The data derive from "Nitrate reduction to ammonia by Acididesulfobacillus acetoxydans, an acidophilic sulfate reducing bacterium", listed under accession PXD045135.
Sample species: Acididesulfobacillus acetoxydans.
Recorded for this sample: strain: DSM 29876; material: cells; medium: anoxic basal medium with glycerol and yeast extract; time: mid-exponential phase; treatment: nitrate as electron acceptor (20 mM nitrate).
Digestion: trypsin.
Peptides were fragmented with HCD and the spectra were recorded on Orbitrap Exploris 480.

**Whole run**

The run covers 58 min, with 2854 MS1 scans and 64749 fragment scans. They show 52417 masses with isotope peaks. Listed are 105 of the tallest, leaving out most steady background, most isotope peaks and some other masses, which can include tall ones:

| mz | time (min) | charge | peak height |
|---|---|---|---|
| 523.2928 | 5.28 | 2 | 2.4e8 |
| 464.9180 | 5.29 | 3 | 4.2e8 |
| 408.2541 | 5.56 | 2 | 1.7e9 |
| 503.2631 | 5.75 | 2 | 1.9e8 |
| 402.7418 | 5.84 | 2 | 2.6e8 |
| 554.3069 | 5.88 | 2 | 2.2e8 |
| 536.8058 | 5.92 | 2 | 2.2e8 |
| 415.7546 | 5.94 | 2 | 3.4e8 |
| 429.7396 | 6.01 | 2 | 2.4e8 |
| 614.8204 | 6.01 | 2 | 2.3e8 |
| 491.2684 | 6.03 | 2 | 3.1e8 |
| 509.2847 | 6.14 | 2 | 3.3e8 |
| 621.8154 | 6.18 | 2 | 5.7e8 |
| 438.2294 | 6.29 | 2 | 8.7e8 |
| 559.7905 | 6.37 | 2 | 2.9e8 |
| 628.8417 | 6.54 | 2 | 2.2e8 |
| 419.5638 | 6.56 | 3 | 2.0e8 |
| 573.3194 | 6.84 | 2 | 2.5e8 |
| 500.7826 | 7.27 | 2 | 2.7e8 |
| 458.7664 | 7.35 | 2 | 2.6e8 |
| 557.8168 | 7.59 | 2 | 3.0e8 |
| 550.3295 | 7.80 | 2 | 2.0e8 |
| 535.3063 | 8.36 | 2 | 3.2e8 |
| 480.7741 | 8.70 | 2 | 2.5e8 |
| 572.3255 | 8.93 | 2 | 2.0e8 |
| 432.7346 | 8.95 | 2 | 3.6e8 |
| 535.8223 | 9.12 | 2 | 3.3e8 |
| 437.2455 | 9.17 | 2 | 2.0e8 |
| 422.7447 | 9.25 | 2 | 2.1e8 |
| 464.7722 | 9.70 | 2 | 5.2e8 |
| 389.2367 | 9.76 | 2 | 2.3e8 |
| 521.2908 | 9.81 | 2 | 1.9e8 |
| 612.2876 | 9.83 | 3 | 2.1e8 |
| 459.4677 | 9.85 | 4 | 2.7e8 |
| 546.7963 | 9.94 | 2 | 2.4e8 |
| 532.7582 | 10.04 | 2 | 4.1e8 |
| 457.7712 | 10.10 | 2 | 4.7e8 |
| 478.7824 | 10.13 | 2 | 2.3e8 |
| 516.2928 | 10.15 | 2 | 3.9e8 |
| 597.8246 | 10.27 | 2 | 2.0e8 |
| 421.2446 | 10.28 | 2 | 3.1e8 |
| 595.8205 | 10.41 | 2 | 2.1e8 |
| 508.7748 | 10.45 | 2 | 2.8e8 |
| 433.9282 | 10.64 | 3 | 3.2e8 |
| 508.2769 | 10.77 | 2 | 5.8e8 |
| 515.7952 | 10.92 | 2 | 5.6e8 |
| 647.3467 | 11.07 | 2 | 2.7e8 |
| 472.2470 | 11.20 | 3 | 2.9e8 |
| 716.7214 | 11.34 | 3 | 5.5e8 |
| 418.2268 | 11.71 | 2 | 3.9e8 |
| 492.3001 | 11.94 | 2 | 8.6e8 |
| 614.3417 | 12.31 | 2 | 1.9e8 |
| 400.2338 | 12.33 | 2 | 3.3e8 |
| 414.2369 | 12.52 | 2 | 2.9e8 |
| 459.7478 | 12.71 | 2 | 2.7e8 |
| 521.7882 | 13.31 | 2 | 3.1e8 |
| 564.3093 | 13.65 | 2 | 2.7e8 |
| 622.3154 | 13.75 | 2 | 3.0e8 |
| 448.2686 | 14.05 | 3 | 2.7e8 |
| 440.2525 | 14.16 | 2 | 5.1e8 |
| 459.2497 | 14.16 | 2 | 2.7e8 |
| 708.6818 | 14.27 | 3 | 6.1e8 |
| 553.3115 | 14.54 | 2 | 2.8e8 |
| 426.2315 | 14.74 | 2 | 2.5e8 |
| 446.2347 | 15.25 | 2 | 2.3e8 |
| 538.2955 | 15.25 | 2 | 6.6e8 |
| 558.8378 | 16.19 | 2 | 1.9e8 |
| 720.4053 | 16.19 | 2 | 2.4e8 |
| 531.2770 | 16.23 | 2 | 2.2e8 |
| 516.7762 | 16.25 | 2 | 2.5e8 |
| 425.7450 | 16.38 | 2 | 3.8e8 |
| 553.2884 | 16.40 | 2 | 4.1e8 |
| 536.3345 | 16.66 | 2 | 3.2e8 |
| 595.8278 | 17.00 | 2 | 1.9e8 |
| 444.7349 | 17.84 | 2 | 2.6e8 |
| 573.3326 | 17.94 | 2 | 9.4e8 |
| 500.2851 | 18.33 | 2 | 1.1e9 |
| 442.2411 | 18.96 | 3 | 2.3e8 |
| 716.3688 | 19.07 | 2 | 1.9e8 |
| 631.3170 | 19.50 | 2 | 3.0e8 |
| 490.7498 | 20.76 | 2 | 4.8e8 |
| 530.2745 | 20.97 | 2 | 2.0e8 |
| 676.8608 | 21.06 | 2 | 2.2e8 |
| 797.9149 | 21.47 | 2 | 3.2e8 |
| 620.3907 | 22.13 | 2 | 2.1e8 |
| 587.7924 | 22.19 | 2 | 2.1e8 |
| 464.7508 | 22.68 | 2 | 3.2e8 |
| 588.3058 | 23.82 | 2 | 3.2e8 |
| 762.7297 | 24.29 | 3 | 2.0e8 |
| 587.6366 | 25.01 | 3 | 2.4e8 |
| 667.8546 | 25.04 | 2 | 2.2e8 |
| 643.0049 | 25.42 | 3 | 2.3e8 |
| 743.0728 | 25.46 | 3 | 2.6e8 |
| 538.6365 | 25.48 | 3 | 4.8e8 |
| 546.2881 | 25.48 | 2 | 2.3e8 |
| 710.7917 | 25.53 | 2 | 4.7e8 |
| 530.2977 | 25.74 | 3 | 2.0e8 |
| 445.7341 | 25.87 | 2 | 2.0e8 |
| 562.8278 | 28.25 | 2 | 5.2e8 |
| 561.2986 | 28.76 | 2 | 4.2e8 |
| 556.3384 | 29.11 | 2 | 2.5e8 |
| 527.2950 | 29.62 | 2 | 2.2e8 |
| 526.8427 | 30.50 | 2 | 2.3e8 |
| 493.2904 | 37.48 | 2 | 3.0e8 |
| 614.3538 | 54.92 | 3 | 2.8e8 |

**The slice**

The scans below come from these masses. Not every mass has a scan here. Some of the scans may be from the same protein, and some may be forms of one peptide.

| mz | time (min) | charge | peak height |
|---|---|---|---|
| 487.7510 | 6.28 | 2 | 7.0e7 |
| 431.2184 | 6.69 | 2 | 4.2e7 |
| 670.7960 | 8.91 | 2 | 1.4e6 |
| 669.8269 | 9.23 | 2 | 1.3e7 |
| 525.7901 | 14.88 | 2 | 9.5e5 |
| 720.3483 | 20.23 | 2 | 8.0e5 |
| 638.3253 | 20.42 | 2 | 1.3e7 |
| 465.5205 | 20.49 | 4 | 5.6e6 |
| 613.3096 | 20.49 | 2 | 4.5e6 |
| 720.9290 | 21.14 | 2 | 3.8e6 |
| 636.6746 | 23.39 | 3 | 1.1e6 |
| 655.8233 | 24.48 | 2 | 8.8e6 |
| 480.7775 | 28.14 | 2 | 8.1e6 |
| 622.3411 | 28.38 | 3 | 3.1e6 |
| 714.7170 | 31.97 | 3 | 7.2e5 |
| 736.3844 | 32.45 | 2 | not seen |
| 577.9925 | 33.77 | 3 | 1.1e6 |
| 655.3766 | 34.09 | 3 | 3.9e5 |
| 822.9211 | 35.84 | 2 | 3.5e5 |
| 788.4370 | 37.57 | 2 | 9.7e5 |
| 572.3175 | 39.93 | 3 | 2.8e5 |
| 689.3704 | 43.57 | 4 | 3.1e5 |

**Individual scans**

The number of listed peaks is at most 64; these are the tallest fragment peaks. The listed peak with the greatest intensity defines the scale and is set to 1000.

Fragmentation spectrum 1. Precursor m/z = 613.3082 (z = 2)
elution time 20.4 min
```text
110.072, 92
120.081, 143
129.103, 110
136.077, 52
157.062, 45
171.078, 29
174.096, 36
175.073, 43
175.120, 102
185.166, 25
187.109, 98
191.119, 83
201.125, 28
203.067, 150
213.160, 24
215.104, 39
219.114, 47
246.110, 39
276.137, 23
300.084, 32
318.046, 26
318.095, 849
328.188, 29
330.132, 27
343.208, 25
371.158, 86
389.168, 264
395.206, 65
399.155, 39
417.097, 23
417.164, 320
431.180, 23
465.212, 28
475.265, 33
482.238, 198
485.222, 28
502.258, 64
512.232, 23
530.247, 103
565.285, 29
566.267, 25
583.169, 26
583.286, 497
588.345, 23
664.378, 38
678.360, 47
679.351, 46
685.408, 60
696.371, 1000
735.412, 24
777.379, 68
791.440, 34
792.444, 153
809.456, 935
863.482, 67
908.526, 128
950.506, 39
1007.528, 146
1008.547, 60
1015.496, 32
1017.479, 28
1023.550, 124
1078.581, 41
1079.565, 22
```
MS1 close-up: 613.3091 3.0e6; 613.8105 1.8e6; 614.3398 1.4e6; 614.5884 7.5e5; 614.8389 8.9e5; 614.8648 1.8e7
Peptide candidates:
1. SDDVILTSGYR - confident, 99%
Peak labels: y1 +R (175.120) | y3 +GY (395.206) | y4 +S (482.238) | y5 +T (583.286) | y6 +L (696.371) | y7 +I (809.456) | y8 +V (908.526) | y9 +D (1023.550) | b2 +SD (203.067) | b3 +D (318.095) | b4 +V (417.164) | b5 +I (530.247) | y4-NH3 (465.212) | y6-H2O (678.360) | y6-NH3 (679.351) | y7-H2O (791.440) | b3-H2O (300.084) | b4-H2O (399.155) | b5-H2O (512.232) | a2 (175.073) | a4 (389.168) | internal VI-CO (185.166) | internal DV-CO (187.109) | internal VI (213.160) | internal DV (215.104) | internal TSG (246.110) | internal DVI (328.188) | internal DDV (330.132) | immonium Y (136.077)
Further peaks fit a co-eluting peptide: FAGSAGAQVYVR [z=2] - b2 (219.114) | b3 (276.137) | y5 (664.378) | y7 (792.444) | y8 (863.482) | y9 (950.506) | y10 (1007.528)

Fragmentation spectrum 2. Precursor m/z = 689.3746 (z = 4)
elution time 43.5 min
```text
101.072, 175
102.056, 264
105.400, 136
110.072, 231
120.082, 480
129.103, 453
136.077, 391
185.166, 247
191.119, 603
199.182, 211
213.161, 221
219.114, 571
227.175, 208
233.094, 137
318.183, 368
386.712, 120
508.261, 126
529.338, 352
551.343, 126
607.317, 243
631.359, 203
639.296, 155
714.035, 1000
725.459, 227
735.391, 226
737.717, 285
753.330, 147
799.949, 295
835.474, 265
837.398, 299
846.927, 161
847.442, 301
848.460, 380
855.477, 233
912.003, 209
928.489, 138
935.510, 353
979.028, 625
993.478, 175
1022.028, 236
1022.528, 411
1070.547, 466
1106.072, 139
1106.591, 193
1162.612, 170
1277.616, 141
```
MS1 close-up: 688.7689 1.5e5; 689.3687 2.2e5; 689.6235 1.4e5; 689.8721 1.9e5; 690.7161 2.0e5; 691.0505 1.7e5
Peptide candidates:
1. AFVILAPGYEASEELKKELQEYVK - fairly confident, 90%
Peak labels: y17++ (1022.028) | y18++ +P (1070.547) | y18+++ (714.035) | y19++ +A (1106.072) | y19+++ (737.717) | y20++ +L (1162.612) | b2 +AF (219.114) | b3 +V (318.183) | y1-H2O (129.103) | a2 (191.119) | immonium Q (101.072) | immonium E (102.056) | immonium F (120.082) | immonium Y (136.077) | y17++ iso1 (1022.528)

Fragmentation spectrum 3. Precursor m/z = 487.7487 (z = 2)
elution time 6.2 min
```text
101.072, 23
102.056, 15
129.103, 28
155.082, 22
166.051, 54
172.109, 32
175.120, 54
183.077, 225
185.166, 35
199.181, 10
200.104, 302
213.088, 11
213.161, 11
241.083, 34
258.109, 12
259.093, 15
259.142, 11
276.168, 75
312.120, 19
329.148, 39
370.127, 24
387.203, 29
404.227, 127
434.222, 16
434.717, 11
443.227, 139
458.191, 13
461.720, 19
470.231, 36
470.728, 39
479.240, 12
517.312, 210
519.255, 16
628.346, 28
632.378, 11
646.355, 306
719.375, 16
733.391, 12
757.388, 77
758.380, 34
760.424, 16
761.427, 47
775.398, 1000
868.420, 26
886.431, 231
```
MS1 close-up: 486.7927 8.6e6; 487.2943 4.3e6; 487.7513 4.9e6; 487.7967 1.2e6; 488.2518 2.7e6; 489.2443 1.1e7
Peptide candidates:
1. AQEELQTR - fairly confident, 90%
Peak labels: y1 +R (175.120) | y2 +T (276.168) | y3 +Q (404.227) | y4 +L (517.312) | y5 +E (646.355) | y6 +E (775.398) | b2 +AQ (200.104) | b3 +E (329.148) | b4 +E (458.191) | y2-NH3 (259.142) | y3-NH3 (387.203) | y5-H2O (628.346) | y6-H2O (757.388) | y7-NH3 (886.431) | y7-H2O++ (443.227) | b2-NH3 (183.077) | b3-NH3 (312.120) | a2 (172.109) | p-NH3++ (479.240) | internal EE-H2O (241.083) | internal QE (258.109) | internal EE (259.093) | immonium Q (101.072) | immonium E (102.056)

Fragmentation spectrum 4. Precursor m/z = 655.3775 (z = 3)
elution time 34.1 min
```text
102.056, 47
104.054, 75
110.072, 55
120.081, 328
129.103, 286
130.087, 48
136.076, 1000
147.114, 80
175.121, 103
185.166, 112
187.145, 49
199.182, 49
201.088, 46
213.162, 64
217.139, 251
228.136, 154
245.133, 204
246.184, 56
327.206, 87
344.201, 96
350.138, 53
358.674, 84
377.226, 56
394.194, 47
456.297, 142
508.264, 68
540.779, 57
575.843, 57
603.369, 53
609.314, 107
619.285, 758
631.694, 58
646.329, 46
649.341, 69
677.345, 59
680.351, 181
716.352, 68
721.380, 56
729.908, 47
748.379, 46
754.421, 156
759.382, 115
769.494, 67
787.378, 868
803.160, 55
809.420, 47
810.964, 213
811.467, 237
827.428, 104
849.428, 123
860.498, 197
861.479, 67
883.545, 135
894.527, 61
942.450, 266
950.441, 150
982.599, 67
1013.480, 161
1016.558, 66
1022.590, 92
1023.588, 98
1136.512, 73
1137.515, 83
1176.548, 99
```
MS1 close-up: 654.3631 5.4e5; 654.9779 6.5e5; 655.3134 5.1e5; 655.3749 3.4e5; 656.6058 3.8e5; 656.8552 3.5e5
Peptide candidates:
1. MLVLEDLKQYKFPALR - confident, 99%
Peak labels: y1 +R (175.121) | y4 +PAL (456.297) | y5 +F (603.369) | y7 +YK (894.527) | y8 +Q (1022.590) | y9++ +K (575.843) | y12++ +EDL (754.421) | y13++ +L (810.964) | y14++ +V (860.498) | b2 +ML (245.133) | b3 +V (344.201) | a2 (217.139) | immonium E (102.056) | immonium M (104.054) | immonium F (120.081) | immonium Y (136.076) | y13++ iso1 (811.467) | y8 iso1 (1023.588)
Further peaks fit a co-eluting peptide: RFEADPAYADFATMMVK [z=3] - y1 (147.114) | y2 (246.184) | y3 (377.226) | y4 (508.264) | y5 (609.314) | b5 (619.285) | y6 (680.351) | b7 (787.378) | y8 (942.450) | b8 (950.441) | y9 (1013.480) | b10 (1136.512) | y10 (1176.548)

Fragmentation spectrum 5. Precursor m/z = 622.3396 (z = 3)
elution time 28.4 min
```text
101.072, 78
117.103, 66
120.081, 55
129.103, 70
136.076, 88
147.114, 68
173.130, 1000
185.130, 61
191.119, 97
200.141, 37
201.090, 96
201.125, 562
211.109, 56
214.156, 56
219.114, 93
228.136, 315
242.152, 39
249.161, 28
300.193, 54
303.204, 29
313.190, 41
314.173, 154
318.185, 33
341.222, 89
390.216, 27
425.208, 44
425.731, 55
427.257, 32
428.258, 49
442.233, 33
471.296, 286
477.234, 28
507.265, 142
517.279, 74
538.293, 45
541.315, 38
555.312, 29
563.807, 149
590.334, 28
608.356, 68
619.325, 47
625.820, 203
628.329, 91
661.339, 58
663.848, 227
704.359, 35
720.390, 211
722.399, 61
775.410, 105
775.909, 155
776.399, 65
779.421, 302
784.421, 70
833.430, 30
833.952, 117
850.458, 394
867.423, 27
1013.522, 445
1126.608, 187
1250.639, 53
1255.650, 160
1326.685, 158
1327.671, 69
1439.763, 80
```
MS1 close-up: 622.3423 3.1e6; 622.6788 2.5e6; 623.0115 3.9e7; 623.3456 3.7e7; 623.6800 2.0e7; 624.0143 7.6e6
Compared with scan 2, this peptide measures about 889.47 Da lighter. The peaks in common include scan 2's b2 and b3. Shifted by that mass, divided by the ion's charge: scan 2's y18++ to 625.820 (y11++ here), y19++ to 661.339 (y12++ here).
Peptide candidates:
1. AFVILAPGYEASEELKK - fairly confident, 90%
Peak labels: y1 +K (147.114) | y11 (1250.639) | y11++ (625.820) | y12++ +A (661.339) | b2 +AF (219.114) | b3 +V (318.185) | y1-H2O (129.103) | a2 (191.119) | immonium F (120.081) | immonium Y (136.076)
Further peaks fit a co-eluting peptide: TVVQLAELYAGNHPAGVK [z=3] - b2 (201.125) | b3 (300.193) | y3 (303.204) | y5 (471.296) | y6 (608.356) | y7 (722.399) | y8 (779.421) | y9 (850.458) | y10 (1013.522) | y11 (1126.608) | y12 (1255.650) | y13 (1326.685)

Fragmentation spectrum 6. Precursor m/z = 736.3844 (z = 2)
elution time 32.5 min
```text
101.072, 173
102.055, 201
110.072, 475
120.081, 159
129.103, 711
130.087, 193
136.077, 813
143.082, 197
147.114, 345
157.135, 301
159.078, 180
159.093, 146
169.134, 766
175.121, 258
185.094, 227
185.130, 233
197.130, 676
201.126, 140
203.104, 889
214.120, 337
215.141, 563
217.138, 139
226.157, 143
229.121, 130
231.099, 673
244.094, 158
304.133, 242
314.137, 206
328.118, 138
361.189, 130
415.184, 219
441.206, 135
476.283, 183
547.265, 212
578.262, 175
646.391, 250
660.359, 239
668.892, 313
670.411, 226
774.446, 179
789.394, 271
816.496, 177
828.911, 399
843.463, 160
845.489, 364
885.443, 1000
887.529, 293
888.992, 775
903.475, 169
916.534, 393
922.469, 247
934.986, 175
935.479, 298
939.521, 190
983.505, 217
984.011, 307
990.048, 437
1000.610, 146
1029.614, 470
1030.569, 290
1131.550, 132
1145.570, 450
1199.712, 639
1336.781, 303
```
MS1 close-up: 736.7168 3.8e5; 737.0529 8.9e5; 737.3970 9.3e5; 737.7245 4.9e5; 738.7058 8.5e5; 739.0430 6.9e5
Peptide candidates:
1. AAAIDQLEIWGER - confident, 99%
Peak labels: y1 +R (175.121) | y3 +GE (361.189) | y4 +W (547.265) | y5 +I (660.359) | y6 +E (789.394) | y9 +DQL (1145.570) | b2 +AA (143.082) | b3 +A (214.120) | y7-NH3 (885.443) | immonium Q (101.072) | immonium E (102.055) | immonium W (159.093)
Further peaks fit a co-eluting peptide: TETTPDDIHGILAAQGILTSR [z=3] - b2 (231.099) | y4 (476.283) | y6 (646.391) | y8 (845.489) | y9 (916.534) | y10 (1029.614) | y13 (1336.781)

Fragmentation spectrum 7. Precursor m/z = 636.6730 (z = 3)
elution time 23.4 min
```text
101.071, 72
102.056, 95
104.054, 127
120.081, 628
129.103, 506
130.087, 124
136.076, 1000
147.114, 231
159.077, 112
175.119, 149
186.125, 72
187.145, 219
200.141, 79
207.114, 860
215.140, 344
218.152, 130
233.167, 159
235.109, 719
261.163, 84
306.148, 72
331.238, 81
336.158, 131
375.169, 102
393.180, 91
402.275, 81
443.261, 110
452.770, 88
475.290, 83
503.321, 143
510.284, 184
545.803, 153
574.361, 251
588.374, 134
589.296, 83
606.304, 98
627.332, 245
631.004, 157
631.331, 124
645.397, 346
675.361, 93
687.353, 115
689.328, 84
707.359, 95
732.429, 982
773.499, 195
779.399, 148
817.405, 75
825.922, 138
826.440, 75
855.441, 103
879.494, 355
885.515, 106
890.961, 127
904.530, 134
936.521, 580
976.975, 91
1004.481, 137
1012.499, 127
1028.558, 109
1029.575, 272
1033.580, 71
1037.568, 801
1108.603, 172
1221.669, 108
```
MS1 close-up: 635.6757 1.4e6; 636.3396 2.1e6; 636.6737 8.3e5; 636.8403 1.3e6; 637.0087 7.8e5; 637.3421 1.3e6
Peptide candidates:
1. KAQEMVSTEMGKLTGGLK - fairly confident, 90%
Peak labels: y1 +K (147.114) | y5 (475.290) | y6 +L (588.374) | y8 +GK (773.499) | y9 +M (904.530) | y9++ (452.770) | y10 +E (1033.580) | y12 +ST (1221.669) | b2 +KA (200.141) | b6 (687.353) | b9 +STE (1004.481) | y1-H2O (129.103) | y1-NH3 (130.087) | p-NH3+++ (631.004) | immonium Q (101.071) | immonium E (102.056) | immonium M (104.054)
Further peaks fit a co-eluting peptide: YATGFSAATALAK [z=2] - y2 (218.152) | b2 (235.109) | y3 (331.238) | b3 (336.158) | b4 (393.180) | y4 (402.275) | y5 (503.321) | y6 (574.361) | y7 (645.397) | y8 (732.429) | y9 (879.494) | y10 (936.521) | y11 (1037.568) | y12 (1108.603)

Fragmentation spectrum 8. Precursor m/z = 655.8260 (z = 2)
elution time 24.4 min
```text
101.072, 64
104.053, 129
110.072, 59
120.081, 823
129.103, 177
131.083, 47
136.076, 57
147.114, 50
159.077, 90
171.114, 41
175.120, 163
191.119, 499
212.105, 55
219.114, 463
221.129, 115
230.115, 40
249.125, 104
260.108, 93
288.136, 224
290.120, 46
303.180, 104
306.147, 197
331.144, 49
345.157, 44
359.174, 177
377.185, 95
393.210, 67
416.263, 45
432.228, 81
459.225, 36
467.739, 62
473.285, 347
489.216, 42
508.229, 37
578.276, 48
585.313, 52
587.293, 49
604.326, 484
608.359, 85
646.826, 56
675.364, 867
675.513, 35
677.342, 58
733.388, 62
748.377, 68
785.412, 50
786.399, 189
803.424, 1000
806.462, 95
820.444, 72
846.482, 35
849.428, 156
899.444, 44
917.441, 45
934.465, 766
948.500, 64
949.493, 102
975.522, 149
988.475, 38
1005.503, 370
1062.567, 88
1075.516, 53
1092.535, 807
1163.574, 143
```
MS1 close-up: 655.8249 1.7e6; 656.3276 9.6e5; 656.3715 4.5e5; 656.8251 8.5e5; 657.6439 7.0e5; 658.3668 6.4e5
Peptide candidates:
1. FASAMQAMGIQR - confident, 99%
Peak labels: y1 +R (175.120) | y2 +Q (303.180) | y3 +I (416.263) | y4 +G (473.285) | y5 +M (604.326) | y6 +A (675.364) | y7 +Q (803.424) | y8 +M (934.465) | y8++ (467.739) | y9 +A (1005.503) | y10 +S (1092.535) | y11 +A (1163.574) | b2 +FA (219.114) | b3 +S (306.147) | b4 +A (377.185) | b5 +M (508.229) | y7-NH3 (786.399) | y8-NH3 (917.441) | y8-NH3++ (459.225) | y9-NH3 (988.475) | y10-NH3 (1075.516) | b3-H2O (288.136) | b4-H2O (359.174) | a2 (191.119) | p-H2O++ (646.826) | internal AS-CO (131.083) | internal AS (159.077) | internal GI (171.114) | internal ASA-H2O (212.105) | internal ASA (230.115) | internal MQ (260.108) | internal SAM (290.120) | internal AMQ (331.144) | immonium Q (101.072) | immonium M (104.053) | immonium F (120.081)
Further peaks fit a co-eluting peptide: KIFSQELEIAPTPLHNK [z=3] - y1 (147.114) | y5 (608.359) | b6 (733.388) | y7 (806.462) | b7 (846.482) | b8 (975.522)

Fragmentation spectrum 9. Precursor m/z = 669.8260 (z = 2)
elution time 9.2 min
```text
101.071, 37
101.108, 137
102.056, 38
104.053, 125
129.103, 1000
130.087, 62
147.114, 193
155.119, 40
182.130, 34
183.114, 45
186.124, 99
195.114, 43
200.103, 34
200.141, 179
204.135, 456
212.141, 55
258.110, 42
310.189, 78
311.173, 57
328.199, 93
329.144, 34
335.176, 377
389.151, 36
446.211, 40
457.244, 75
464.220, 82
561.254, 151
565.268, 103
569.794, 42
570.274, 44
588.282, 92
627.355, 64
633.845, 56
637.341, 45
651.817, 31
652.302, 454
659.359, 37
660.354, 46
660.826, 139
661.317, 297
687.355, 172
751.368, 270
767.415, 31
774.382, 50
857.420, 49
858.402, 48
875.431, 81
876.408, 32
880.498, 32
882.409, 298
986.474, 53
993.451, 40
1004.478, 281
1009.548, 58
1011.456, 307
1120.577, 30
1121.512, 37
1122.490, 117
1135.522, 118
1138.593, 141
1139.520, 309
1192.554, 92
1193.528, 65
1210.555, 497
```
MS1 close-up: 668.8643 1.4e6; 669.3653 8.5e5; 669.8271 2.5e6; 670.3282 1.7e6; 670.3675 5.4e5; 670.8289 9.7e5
Compared with scan 7, the neutral mass is about 569.36 Da lighter. The peaks in common include that scan's b2, b6, b9 and y1. Shifted by that mass: scan 7's y8 to 204.135 (y2 here), y9 to 335.176 (y3 here), y10 to 464.220 (y4 here), y12 to 652.302 (y6 here).
Peptide candidates:
1. KAQEMVSTEMGK - confident, 99%
Peak labels: y1 +K (147.114) | y2 +G (204.135) | y3 +M (335.176) | y4 +E (464.220) | y5 +T (565.268) | y6 +S (652.302) | y7 +V (751.368) | y8 +M (882.409) | y9 +E (1011.456) | y10 +Q (1139.520) | y11 +A (1210.555) | b2 +KA (200.141) | b3 +Q (328.199) | b4 +E (457.244) | b5 +M (588.282) | b6 +V (687.355) | b7 +S (774.382) | b8 +T (875.431) | b9 +E (1004.478) | b10 +M (1135.522) | b11 +G (1192.554) | y1-H2O (129.103) | y1-NH3 (130.087) | y2-H2O (186.124) | y4-H2O (446.211) | y9-H2O (993.451) | y10-H2O (1121.512) | y10-NH3 (1122.490) | y10-H2O++ (561.254) | y11-NH3 (1193.528) | b2-H2O (182.130) | b2-NH3 (183.114) | b3-H2O (310.189) | b3-NH3 (311.173) | b5-H2O (570.274) | b8-H2O (857.420) | b8-NH3 (858.402) | b9-H2O (986.474) | a1 (101.108) | a6 (659.359) | p-H2O++ (660.826) | p-NH3++ (661.317) | internal AQ (200.103) | internal QE (258.110) | internal QEM (389.151) | immonium Q (101.071) | immonium E (102.056) | immonium M (104.053)

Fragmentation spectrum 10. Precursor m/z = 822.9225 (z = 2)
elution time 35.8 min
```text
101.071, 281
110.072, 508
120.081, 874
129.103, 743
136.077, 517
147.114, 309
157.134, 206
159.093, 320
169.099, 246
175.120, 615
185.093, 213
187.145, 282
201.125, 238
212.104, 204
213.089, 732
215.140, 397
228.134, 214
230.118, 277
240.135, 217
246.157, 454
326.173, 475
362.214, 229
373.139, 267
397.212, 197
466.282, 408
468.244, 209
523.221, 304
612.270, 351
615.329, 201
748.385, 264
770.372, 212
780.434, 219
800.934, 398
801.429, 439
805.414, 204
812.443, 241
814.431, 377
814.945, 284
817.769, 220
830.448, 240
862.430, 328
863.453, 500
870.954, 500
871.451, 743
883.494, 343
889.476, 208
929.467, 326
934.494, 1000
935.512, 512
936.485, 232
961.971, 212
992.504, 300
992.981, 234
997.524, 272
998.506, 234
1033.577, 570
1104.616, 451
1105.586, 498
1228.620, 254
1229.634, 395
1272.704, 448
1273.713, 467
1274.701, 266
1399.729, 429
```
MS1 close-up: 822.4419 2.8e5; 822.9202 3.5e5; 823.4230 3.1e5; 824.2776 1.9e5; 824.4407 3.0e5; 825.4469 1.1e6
Peptide candidates:
1. EGADPAAVAFDAIQAAK - fairly confident, 90%
Peak labels: y1 +K (147.114) | y10 (1033.577) | y11 +A (1104.616) | y13 +PA (1272.704) | b4 (373.139) | b7 +PAA (612.270) | y1-H2O (129.103) | y2-NH3 (201.125) | b6-H2O (523.221) | a3 (230.118) | internal PAA (240.135) | immonium Q (101.071) | immonium F (120.081) | y13 iso1 (1273.713)

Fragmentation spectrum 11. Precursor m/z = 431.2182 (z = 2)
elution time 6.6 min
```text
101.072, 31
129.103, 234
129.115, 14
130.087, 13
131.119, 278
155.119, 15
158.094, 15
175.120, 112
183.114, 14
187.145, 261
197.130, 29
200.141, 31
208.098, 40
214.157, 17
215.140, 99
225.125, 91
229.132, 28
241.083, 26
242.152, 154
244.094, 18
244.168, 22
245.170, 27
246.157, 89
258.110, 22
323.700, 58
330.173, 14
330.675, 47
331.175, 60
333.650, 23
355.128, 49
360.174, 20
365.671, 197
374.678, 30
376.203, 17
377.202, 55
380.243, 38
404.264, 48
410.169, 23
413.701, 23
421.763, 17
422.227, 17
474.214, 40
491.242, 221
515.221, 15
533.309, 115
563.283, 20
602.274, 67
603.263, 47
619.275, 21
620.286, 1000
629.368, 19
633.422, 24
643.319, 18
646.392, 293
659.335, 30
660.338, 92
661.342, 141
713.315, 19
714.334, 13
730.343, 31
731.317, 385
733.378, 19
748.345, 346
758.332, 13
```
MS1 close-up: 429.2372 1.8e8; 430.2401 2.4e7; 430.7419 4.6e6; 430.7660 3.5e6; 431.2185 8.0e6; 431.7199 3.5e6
Peptide candidates:
1. LQENMAR - confident, 99%
Peak labels: y1 +R (175.120) | y2 +A (246.157) | y3 +M (377.202) | y4 +N (491.242) | y5 +E (620.286) | y6 +Q (748.345) | y6++ (374.678) | b2 +LQ (242.152) | y1-NH3 (158.094) | y2-NH3 (229.132) | y3-NH3 (360.174) | y4-NH3 (474.214) | y5-H2O (602.274) | y5-NH3 (603.263) | y6-NH3 (731.317) | y6-H2O++ (365.671) | b2-NH3 (225.125) | a2 (214.157) | internal EN (244.094) | internal QE (258.110) | immonium Q (101.072) | immonium R (129.115)

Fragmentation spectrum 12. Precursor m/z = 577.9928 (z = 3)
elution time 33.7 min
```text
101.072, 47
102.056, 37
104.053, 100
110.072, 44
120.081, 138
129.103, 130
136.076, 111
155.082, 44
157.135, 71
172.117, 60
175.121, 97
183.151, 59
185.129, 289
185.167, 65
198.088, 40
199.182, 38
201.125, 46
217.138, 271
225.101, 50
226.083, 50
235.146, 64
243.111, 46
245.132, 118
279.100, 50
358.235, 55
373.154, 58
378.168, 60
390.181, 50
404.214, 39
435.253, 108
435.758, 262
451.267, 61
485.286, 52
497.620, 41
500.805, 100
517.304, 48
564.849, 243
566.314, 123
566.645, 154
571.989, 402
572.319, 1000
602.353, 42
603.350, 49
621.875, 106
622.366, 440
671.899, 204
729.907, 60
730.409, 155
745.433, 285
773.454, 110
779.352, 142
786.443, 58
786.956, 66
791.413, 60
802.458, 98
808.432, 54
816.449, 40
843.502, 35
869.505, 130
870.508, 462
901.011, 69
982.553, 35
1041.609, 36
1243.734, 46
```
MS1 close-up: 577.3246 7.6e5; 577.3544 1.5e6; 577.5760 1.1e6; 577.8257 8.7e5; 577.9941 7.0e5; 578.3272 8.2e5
Peptide candidates:
1. QNFVDKVGELLTGRR - confident, 99%
Peak labels: y1 +R (175.121) | y6++ (358.235) | y8++ +GE (451.267) | y9++ +V (500.805) | y10++ +K (564.849) | y11 +D (1243.734) | y11++ (622.366) | y12++ +V (671.899) | y13++ +F (745.433) | y14++ +N (802.458) | b2 +QN (243.111) | b3 +F (390.181) | b2-H2O (225.101) | b2-NH3 (226.083) | b3-NH3 (373.154) | a1 (101.072) | p-H2O+++ (571.989) | p-NH3+++ (572.319) | immonium E (102.056) | immonium F (120.081)

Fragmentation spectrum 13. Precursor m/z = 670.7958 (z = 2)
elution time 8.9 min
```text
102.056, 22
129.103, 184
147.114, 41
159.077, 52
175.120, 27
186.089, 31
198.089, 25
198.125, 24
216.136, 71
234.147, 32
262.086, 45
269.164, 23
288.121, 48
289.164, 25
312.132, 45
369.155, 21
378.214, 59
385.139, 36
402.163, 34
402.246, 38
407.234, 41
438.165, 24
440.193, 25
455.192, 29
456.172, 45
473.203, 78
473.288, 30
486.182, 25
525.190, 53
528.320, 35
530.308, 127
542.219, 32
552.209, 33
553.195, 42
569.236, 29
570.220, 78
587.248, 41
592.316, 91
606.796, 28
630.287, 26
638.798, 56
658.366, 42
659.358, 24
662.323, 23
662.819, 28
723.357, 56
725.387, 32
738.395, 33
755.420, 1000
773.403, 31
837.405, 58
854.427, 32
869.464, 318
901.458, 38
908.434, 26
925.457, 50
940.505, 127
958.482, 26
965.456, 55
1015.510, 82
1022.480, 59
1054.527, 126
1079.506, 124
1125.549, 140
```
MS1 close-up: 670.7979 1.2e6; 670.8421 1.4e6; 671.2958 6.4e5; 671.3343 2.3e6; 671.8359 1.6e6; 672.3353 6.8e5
Peptide candidates:
1. GGM(+15.99)GGGANMGQM(+15.99)LK - fairly confident, 90%
Peak labels: y1 +K (147.114) | y3 +M(+15.99)L (407.234) | y5 +GQ (592.316) | y6 +M (723.357) | y7 +N (837.405) | y8 +A (908.434) | y9 +G (965.456) | y10 +G (1022.480) | y11 +G (1079.506) | b3 +GGM(+15.99) (262.086) | y1-H2O (129.103) | y5-CH4SO (528.320) | y6-CH4SO (659.358) | y7-CH4SO (773.403) | y9-CH4SO (901.458) | y10-CH4SO (958.482) | y11-CH4SO (1015.510) | b3-CH4SO (198.089) | b5-CH4SO (312.132) | b6-CH4SO (369.155) | b7-CH4SO (440.193) | b7-H2O (486.182) | p-CH4SO++ (638.798)
Further peaks fit a co-eluting peptide: TGENANPQGALNR [z=2] - b2 (159.077) | y1 (175.120) | b3 (288.121) | y2 (289.164) | b4 (402.163) | y3 (402.246) | b5 (473.203) | y4 (473.288) | y5 (530.308) | b6 (587.248) | y6 (658.366) | y7 (755.420) | y8 (869.464) | y9 (940.505)

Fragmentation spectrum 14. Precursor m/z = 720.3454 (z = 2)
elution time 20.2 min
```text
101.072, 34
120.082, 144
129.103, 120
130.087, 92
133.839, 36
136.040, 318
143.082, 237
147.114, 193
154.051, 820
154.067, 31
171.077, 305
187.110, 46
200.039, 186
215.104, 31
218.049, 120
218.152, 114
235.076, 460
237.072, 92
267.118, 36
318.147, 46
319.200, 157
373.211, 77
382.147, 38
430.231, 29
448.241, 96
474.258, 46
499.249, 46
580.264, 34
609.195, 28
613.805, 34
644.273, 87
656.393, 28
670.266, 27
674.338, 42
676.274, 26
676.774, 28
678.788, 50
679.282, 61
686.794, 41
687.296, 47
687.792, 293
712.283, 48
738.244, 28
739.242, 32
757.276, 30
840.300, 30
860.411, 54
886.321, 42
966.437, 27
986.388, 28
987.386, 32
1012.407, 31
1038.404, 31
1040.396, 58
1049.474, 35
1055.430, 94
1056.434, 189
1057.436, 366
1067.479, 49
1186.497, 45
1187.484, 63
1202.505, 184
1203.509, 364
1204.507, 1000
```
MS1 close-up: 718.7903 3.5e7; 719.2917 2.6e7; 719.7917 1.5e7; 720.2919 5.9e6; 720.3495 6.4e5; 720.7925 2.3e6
Peptide candidates:
1. DVIDHWAETPEK - fairly confident, 90%
Peak labels: y1 +K (147.114) | y3 +PE (373.211) | y4 +T (474.258) | y6 +AE (674.338) | y7 +W (860.411) | b2 +DV (215.104) | b8 (966.437) | b9 +T (1067.479) | y1-H2O (129.103) | y1-NH3 (130.087) | b9-H2O (1049.474) | a2 (187.110)

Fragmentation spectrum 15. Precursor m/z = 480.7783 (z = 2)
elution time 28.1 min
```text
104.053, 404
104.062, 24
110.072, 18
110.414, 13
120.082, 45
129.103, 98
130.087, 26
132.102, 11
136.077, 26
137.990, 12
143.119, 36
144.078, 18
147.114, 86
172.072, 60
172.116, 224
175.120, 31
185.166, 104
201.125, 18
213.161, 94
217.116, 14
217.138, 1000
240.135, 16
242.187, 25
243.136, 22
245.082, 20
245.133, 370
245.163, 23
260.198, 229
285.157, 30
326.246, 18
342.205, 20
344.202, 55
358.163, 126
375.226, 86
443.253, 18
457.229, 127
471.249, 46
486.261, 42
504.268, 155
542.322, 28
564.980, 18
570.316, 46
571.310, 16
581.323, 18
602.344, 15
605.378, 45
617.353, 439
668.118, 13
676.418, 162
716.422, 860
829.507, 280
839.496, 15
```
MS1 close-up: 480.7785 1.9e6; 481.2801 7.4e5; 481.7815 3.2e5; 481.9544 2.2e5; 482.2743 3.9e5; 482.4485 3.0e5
Peptide candidates:
1. MLVLEDLK - confident, 99%
Peak labels: y1 +K (147.114) | y2 +L (260.198) | y3 +D (375.226) | y4 +E (504.268) | y5 +L (617.353) | y6 +V (716.422) | y7 +L (829.507) | b2 +ML (245.133) | b3 +V (344.202) | y1-H2O (129.103) | y1-NH3 (130.087) | y2-H2O (242.187) | y4-H2O (486.261) | a2 (217.138) | internal LV-CO (185.166) | internal LV (213.161) | internal LE (243.136) | internal LVL (326.246) | internal VLE (342.205) | internal LED (358.163) | internal VLED (457.229) | internal LEDL (471.249) | immonium M (104.053)

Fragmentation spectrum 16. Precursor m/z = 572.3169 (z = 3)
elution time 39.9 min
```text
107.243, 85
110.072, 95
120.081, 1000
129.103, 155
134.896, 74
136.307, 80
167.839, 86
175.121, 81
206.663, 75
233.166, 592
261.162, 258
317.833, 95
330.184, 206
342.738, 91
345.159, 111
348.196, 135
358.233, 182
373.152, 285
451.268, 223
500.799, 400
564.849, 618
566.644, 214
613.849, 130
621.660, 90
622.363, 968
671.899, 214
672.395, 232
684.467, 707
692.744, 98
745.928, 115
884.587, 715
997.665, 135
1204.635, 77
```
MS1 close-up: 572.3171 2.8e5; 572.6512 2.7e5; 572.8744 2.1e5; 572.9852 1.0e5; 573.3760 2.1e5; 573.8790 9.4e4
Against scan 12, the neutral mass is about 17.03 Da lighter. The peaks in common include scan 12's y1, y6++, y8++, y9++, y10++, y11++ and y12++. Shifted by that mass: that scan's b3 to 373.152.
Peptide candidates:
1. (-17.03)-QNFVDKVGELLTGRR - confident, 99%
Peak labels: y1 +R (175.121) | y6++ (358.233) | y8++ +GE (451.268) | y9++ +V (500.799) | y10++ +K (564.849) | y11++ +D (622.363) | y12++ +V (671.899) | b3 +(-17.03)-QNF (373.152) | y11-NH3++ (613.849) | a3 (345.159) | p-NH3+++ (566.644) | immonium F (120.081) | y12++ iso1 (672.395)
Further peaks fit a co-eluting peptide: FLSLPIITLK [z=2] - b2 (261.162) | b3 (348.196) | y6 (684.467) | y8 (884.587) | y9 (997.665)

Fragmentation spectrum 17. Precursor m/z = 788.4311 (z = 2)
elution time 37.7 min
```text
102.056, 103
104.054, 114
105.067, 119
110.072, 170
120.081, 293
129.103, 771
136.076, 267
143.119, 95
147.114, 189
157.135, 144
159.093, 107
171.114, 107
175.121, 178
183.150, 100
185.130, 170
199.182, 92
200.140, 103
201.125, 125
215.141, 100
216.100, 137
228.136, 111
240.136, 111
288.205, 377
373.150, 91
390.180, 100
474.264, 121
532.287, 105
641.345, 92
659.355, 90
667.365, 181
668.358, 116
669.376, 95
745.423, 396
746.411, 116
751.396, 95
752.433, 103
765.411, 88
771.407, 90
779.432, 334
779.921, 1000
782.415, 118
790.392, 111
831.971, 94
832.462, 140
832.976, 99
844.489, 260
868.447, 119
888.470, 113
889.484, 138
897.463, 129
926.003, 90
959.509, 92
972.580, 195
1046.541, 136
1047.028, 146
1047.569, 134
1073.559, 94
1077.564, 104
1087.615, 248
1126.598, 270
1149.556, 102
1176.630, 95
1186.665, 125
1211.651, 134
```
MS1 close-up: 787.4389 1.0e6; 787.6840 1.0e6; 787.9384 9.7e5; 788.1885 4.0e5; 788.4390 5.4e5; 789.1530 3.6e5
Relative to scan 12, the neutral mass is about 156.11 Da lighter. Recurring here: that scan's b3 and y1. Shifted by that mass, divided by the ion's charge: that scan's y11 to 1087.615 (y10 here), y13++ to 667.365 (y12++ here).
Peptide candidates:
1. QNFVDKVGELLTGR - confident, 99%
Peak labels: y1 +R (175.121) | y7 (745.423) | y8 +V (844.489) | y9 +K (972.580) | y10 +D (1087.615) | y11 +V (1186.665) | y12++ +F (667.365) | b3 +QNF (390.180) | b8 (888.470) | b3-NH3 (373.150) | p-H2O++ (779.432) | p-NH3++ (779.921) | immonium E (102.056) | immonium F (120.081)

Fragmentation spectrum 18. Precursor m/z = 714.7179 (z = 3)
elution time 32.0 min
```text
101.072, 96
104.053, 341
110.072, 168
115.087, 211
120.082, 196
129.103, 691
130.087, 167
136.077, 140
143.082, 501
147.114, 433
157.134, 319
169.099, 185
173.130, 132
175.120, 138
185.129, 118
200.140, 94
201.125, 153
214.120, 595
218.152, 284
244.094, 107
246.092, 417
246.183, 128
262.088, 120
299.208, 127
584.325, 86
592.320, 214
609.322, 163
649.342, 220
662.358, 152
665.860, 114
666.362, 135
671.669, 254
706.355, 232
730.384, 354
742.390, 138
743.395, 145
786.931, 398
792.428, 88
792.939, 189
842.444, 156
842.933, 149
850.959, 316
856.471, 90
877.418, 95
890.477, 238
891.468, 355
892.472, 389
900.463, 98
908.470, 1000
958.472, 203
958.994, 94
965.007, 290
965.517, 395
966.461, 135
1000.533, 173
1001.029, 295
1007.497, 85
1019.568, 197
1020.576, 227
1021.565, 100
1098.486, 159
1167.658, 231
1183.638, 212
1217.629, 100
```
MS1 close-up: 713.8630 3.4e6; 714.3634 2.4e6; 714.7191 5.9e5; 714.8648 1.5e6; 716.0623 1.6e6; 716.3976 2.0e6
Relative to scan 6, this peptide measures about 670.38 Da heavier. The peaks in common include that scan's b2 and b3. Shifted by that mass: that scan's y4 to 1217.629 (y11 here).
Peptide candidates:
1. AAAIDQLEIWGERSGAEVVK - confident, 99%
Peak labels: y1 +K (147.114) | y2 +V (246.183) | y3++ +V (173.130) | y11 (1217.629) | y11++ (609.322) | y12++ +I (665.860) | y13++ +E (730.384) | y14++ +L (786.931) | y15++ +Q (850.959) | y16++ +D (908.470) | y17++ +I (965.007) | y18++ +A (1000.533) | b2 +AA (143.082) | b3 +A (214.120) | y1-H2O (129.103) | y1-NH3 (130.087) | y15-NH3++ (842.444) | a2 (115.087) | immonium Q (101.072) | y12++ iso1 (666.362) | y18++ iso1 (1001.029)

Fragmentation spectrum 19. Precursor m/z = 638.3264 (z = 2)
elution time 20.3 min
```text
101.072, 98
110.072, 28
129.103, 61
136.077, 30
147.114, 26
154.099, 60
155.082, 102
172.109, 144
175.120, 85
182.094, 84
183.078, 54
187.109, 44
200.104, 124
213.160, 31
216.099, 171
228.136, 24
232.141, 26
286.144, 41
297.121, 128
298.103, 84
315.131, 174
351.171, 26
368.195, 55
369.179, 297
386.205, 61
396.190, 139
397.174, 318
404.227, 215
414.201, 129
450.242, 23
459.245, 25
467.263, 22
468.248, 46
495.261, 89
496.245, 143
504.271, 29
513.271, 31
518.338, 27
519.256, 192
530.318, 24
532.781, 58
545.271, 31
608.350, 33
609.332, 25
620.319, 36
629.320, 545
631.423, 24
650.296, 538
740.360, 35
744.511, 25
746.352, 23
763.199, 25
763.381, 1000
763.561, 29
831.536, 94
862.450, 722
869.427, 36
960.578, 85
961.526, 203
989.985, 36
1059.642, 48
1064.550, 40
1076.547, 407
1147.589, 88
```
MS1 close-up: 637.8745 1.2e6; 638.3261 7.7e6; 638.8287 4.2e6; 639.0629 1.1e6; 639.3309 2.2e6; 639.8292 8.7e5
Peptide candidates:
1. QADVVLMDTAGR - confident, 99%
Peak labels: y1 +R (175.120) | y2 +G (232.141) | y4 +TA (404.227) | y5 +D (519.256) | y6 +M (650.296) | y7 +L (763.381) | y8 +V (862.450) | y9 +V (961.526) | y10 +D (1076.547) | y11 +A (1147.589) | b2 +QA (200.104) | b3 +D (315.131) | b4 +V (414.201) | b5 +V (513.271) | y7-NH3 (746.352) | b2-H2O (182.094) | b2-NH3 (183.078) | b3-H2O (297.121) | b3-NH3 (298.103) | b4-H2O (396.190) | b4-NH3 (397.174) | b5-H2O (495.261) | b5-NH3 (496.245) | b6-H2O (608.350) | b6-NH3 (609.332) | a1 (101.072) | a2 (172.109) | a4 (386.205) | p-H2O++ (629.320) | internal VL (213.160) | internal ADV (286.144)

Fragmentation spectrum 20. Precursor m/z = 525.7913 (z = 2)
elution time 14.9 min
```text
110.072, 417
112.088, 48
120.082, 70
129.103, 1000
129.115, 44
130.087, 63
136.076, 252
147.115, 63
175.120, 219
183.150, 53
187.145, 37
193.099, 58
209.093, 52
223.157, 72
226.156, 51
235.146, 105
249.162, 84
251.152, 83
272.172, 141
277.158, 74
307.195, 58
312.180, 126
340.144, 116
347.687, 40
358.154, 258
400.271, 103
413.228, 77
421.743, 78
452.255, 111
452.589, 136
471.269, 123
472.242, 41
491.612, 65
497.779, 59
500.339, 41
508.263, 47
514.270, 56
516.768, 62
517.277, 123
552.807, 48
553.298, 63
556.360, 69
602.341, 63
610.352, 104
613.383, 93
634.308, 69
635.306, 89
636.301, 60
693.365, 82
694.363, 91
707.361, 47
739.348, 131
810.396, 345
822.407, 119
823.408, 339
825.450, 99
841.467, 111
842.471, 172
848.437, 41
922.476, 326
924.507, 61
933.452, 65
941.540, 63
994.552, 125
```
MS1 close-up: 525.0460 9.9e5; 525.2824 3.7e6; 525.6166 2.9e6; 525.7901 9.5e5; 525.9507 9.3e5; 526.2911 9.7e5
Peptide candidates: no peptide assigned

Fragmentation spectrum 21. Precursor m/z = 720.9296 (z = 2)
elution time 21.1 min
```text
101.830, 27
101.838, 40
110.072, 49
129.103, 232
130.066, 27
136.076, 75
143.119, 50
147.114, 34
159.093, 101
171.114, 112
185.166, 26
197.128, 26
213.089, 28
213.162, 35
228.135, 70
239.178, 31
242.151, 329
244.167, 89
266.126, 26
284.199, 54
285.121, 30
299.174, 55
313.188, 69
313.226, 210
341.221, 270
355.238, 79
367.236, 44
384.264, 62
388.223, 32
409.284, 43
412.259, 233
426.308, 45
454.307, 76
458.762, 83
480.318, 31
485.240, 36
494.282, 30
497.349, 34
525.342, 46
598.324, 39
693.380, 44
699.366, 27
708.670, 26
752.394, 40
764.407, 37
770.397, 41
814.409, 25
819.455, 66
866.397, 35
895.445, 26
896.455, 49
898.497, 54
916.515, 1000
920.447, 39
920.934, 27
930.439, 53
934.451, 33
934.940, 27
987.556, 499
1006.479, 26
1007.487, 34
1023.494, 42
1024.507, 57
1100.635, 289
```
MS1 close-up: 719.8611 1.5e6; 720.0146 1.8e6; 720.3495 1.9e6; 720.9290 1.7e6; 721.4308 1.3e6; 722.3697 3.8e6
Peptide candidates:
1. LGAVIAPGTTQLTAK - confident, 99%
Peak labels: y1 +K (147.114) | y8 (819.455) | y9 +P (916.515) | y9++ (458.762) | y10 +A (987.556) | y10++ (494.282) | y11 +I (1100.635) | b2 +LG (171.114) | b3 +A (242.151) | b4 +V (341.221) | b5 +I (454.307) | b6 +A (525.342) | y1-H2O (129.103) | y9-H2O (898.497) | a2 (143.119) | a4 (313.226) | a5 (426.308) | a6 (497.349) | internal VI-CO (185.166) | internal VI (213.162) | internal GAV (228.135) | internal AVI (284.199) | internal AVIA (355.238) | internal PGTTQ (485.240) | internal PGTTQL (598.324)

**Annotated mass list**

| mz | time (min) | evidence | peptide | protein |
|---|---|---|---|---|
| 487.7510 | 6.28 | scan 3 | AQEELQTR | Nucleoid-associated protein DEACI_0491 (A0A8S0XUY3) |
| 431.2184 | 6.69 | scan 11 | LQENMAR | Nucleoid-associated protein DEACI_0491 (A0A8S0XUY3) |
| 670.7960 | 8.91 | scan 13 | GGM(+15.99)GGGANMGQM(+15.99)LK | Nucleoid-associated protein DEACI_0491 (A0A8S0XUY3) |
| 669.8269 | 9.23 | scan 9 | KAQEMVSTEMGK | Nucleoid-associated protein DEACI_0491 (A0A8S0XUY3) |
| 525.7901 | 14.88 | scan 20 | unknown | - |
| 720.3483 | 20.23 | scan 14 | DVIDHWAETPEK | AMP-dependent synthetase/ligase (A0A8S0WGT2) |
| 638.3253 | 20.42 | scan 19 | QADVVLMDTAGR | ftsY |
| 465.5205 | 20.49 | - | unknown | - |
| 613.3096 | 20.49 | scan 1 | SDDVILTSGYR | AMP-dependent synthetase/ligase (A0A8S0WGT2) |
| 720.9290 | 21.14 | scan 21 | LGAVIAPGTTQLTAK | AMP-dependent synthetase/ligase (A0A8S0WGT2) |
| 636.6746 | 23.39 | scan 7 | KAQEMVSTEMGKLTGGLK | Nucleoid-associated protein DEACI_0491 (A0A8S0XUY3) |
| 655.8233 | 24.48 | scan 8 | FASAMQAMGIQR | AMP-dependent synthetase/ligase (A0A8S0WGT2) |
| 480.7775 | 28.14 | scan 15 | MLVLEDLK | AMP-dependent synthetase/ligase (A0A8S0WGT2) |
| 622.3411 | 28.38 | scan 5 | AFVILAPGYEASEELKK | AMP-dependent synthetase/ligase (A0A8S0WGT2) |
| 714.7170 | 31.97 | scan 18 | AAAIDQLEIWGERSGAEVVK | ftsY |
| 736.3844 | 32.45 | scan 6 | AAAIDQLEIWGER | ftsY |
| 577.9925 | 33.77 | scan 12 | QNFVDKVGELLTGRR | ftsY |
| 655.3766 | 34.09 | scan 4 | MLVLEDLKQYKFPALR | AMP-dependent synthetase/ligase (A0A8S0WGT2) |
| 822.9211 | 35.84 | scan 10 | EGADPAAVAFDAIQAAK | ftsY |
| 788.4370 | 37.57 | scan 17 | QNFVDKVGELLTGR | ftsY |
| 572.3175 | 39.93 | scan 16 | (-17.03)-QNFVDKVGELLTGRR | ftsY |
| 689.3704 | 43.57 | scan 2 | AFVILAPGYEASEELKKELQEYVK | AMP-dependent synthetase/ligase (A0A8S0WGT2) |

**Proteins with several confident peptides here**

- Scans 1, 2, 4, 5, 8, 14, 15 and 21: 8 peptides of AMP-dependent synthetase/ligase (DEACI_2845, A0A8S0WGT2). These scans cover residues 31-42, 69-80, 104-118, 292-307, 437-447 and 482-505 of its 552 residues.
- Scans 3, 7, 9, 11 and 13: 5 peptides of Nucleoid-associated protein DEACI_0491 (DEACI_0491, A0A8S0XUY3). These scans cover residues 5-18, 23-37 and 90-107 of its 112 residues.
- Scans 6, 10, 12, 16, 17, 18 and 19: 6 peptides of Signal recognition particle receptor FtsY (ftsY, A0A8S0X0R1). These scans cover residues 17-31, 143-162, 165-181 and 184-195 of its 310 residues.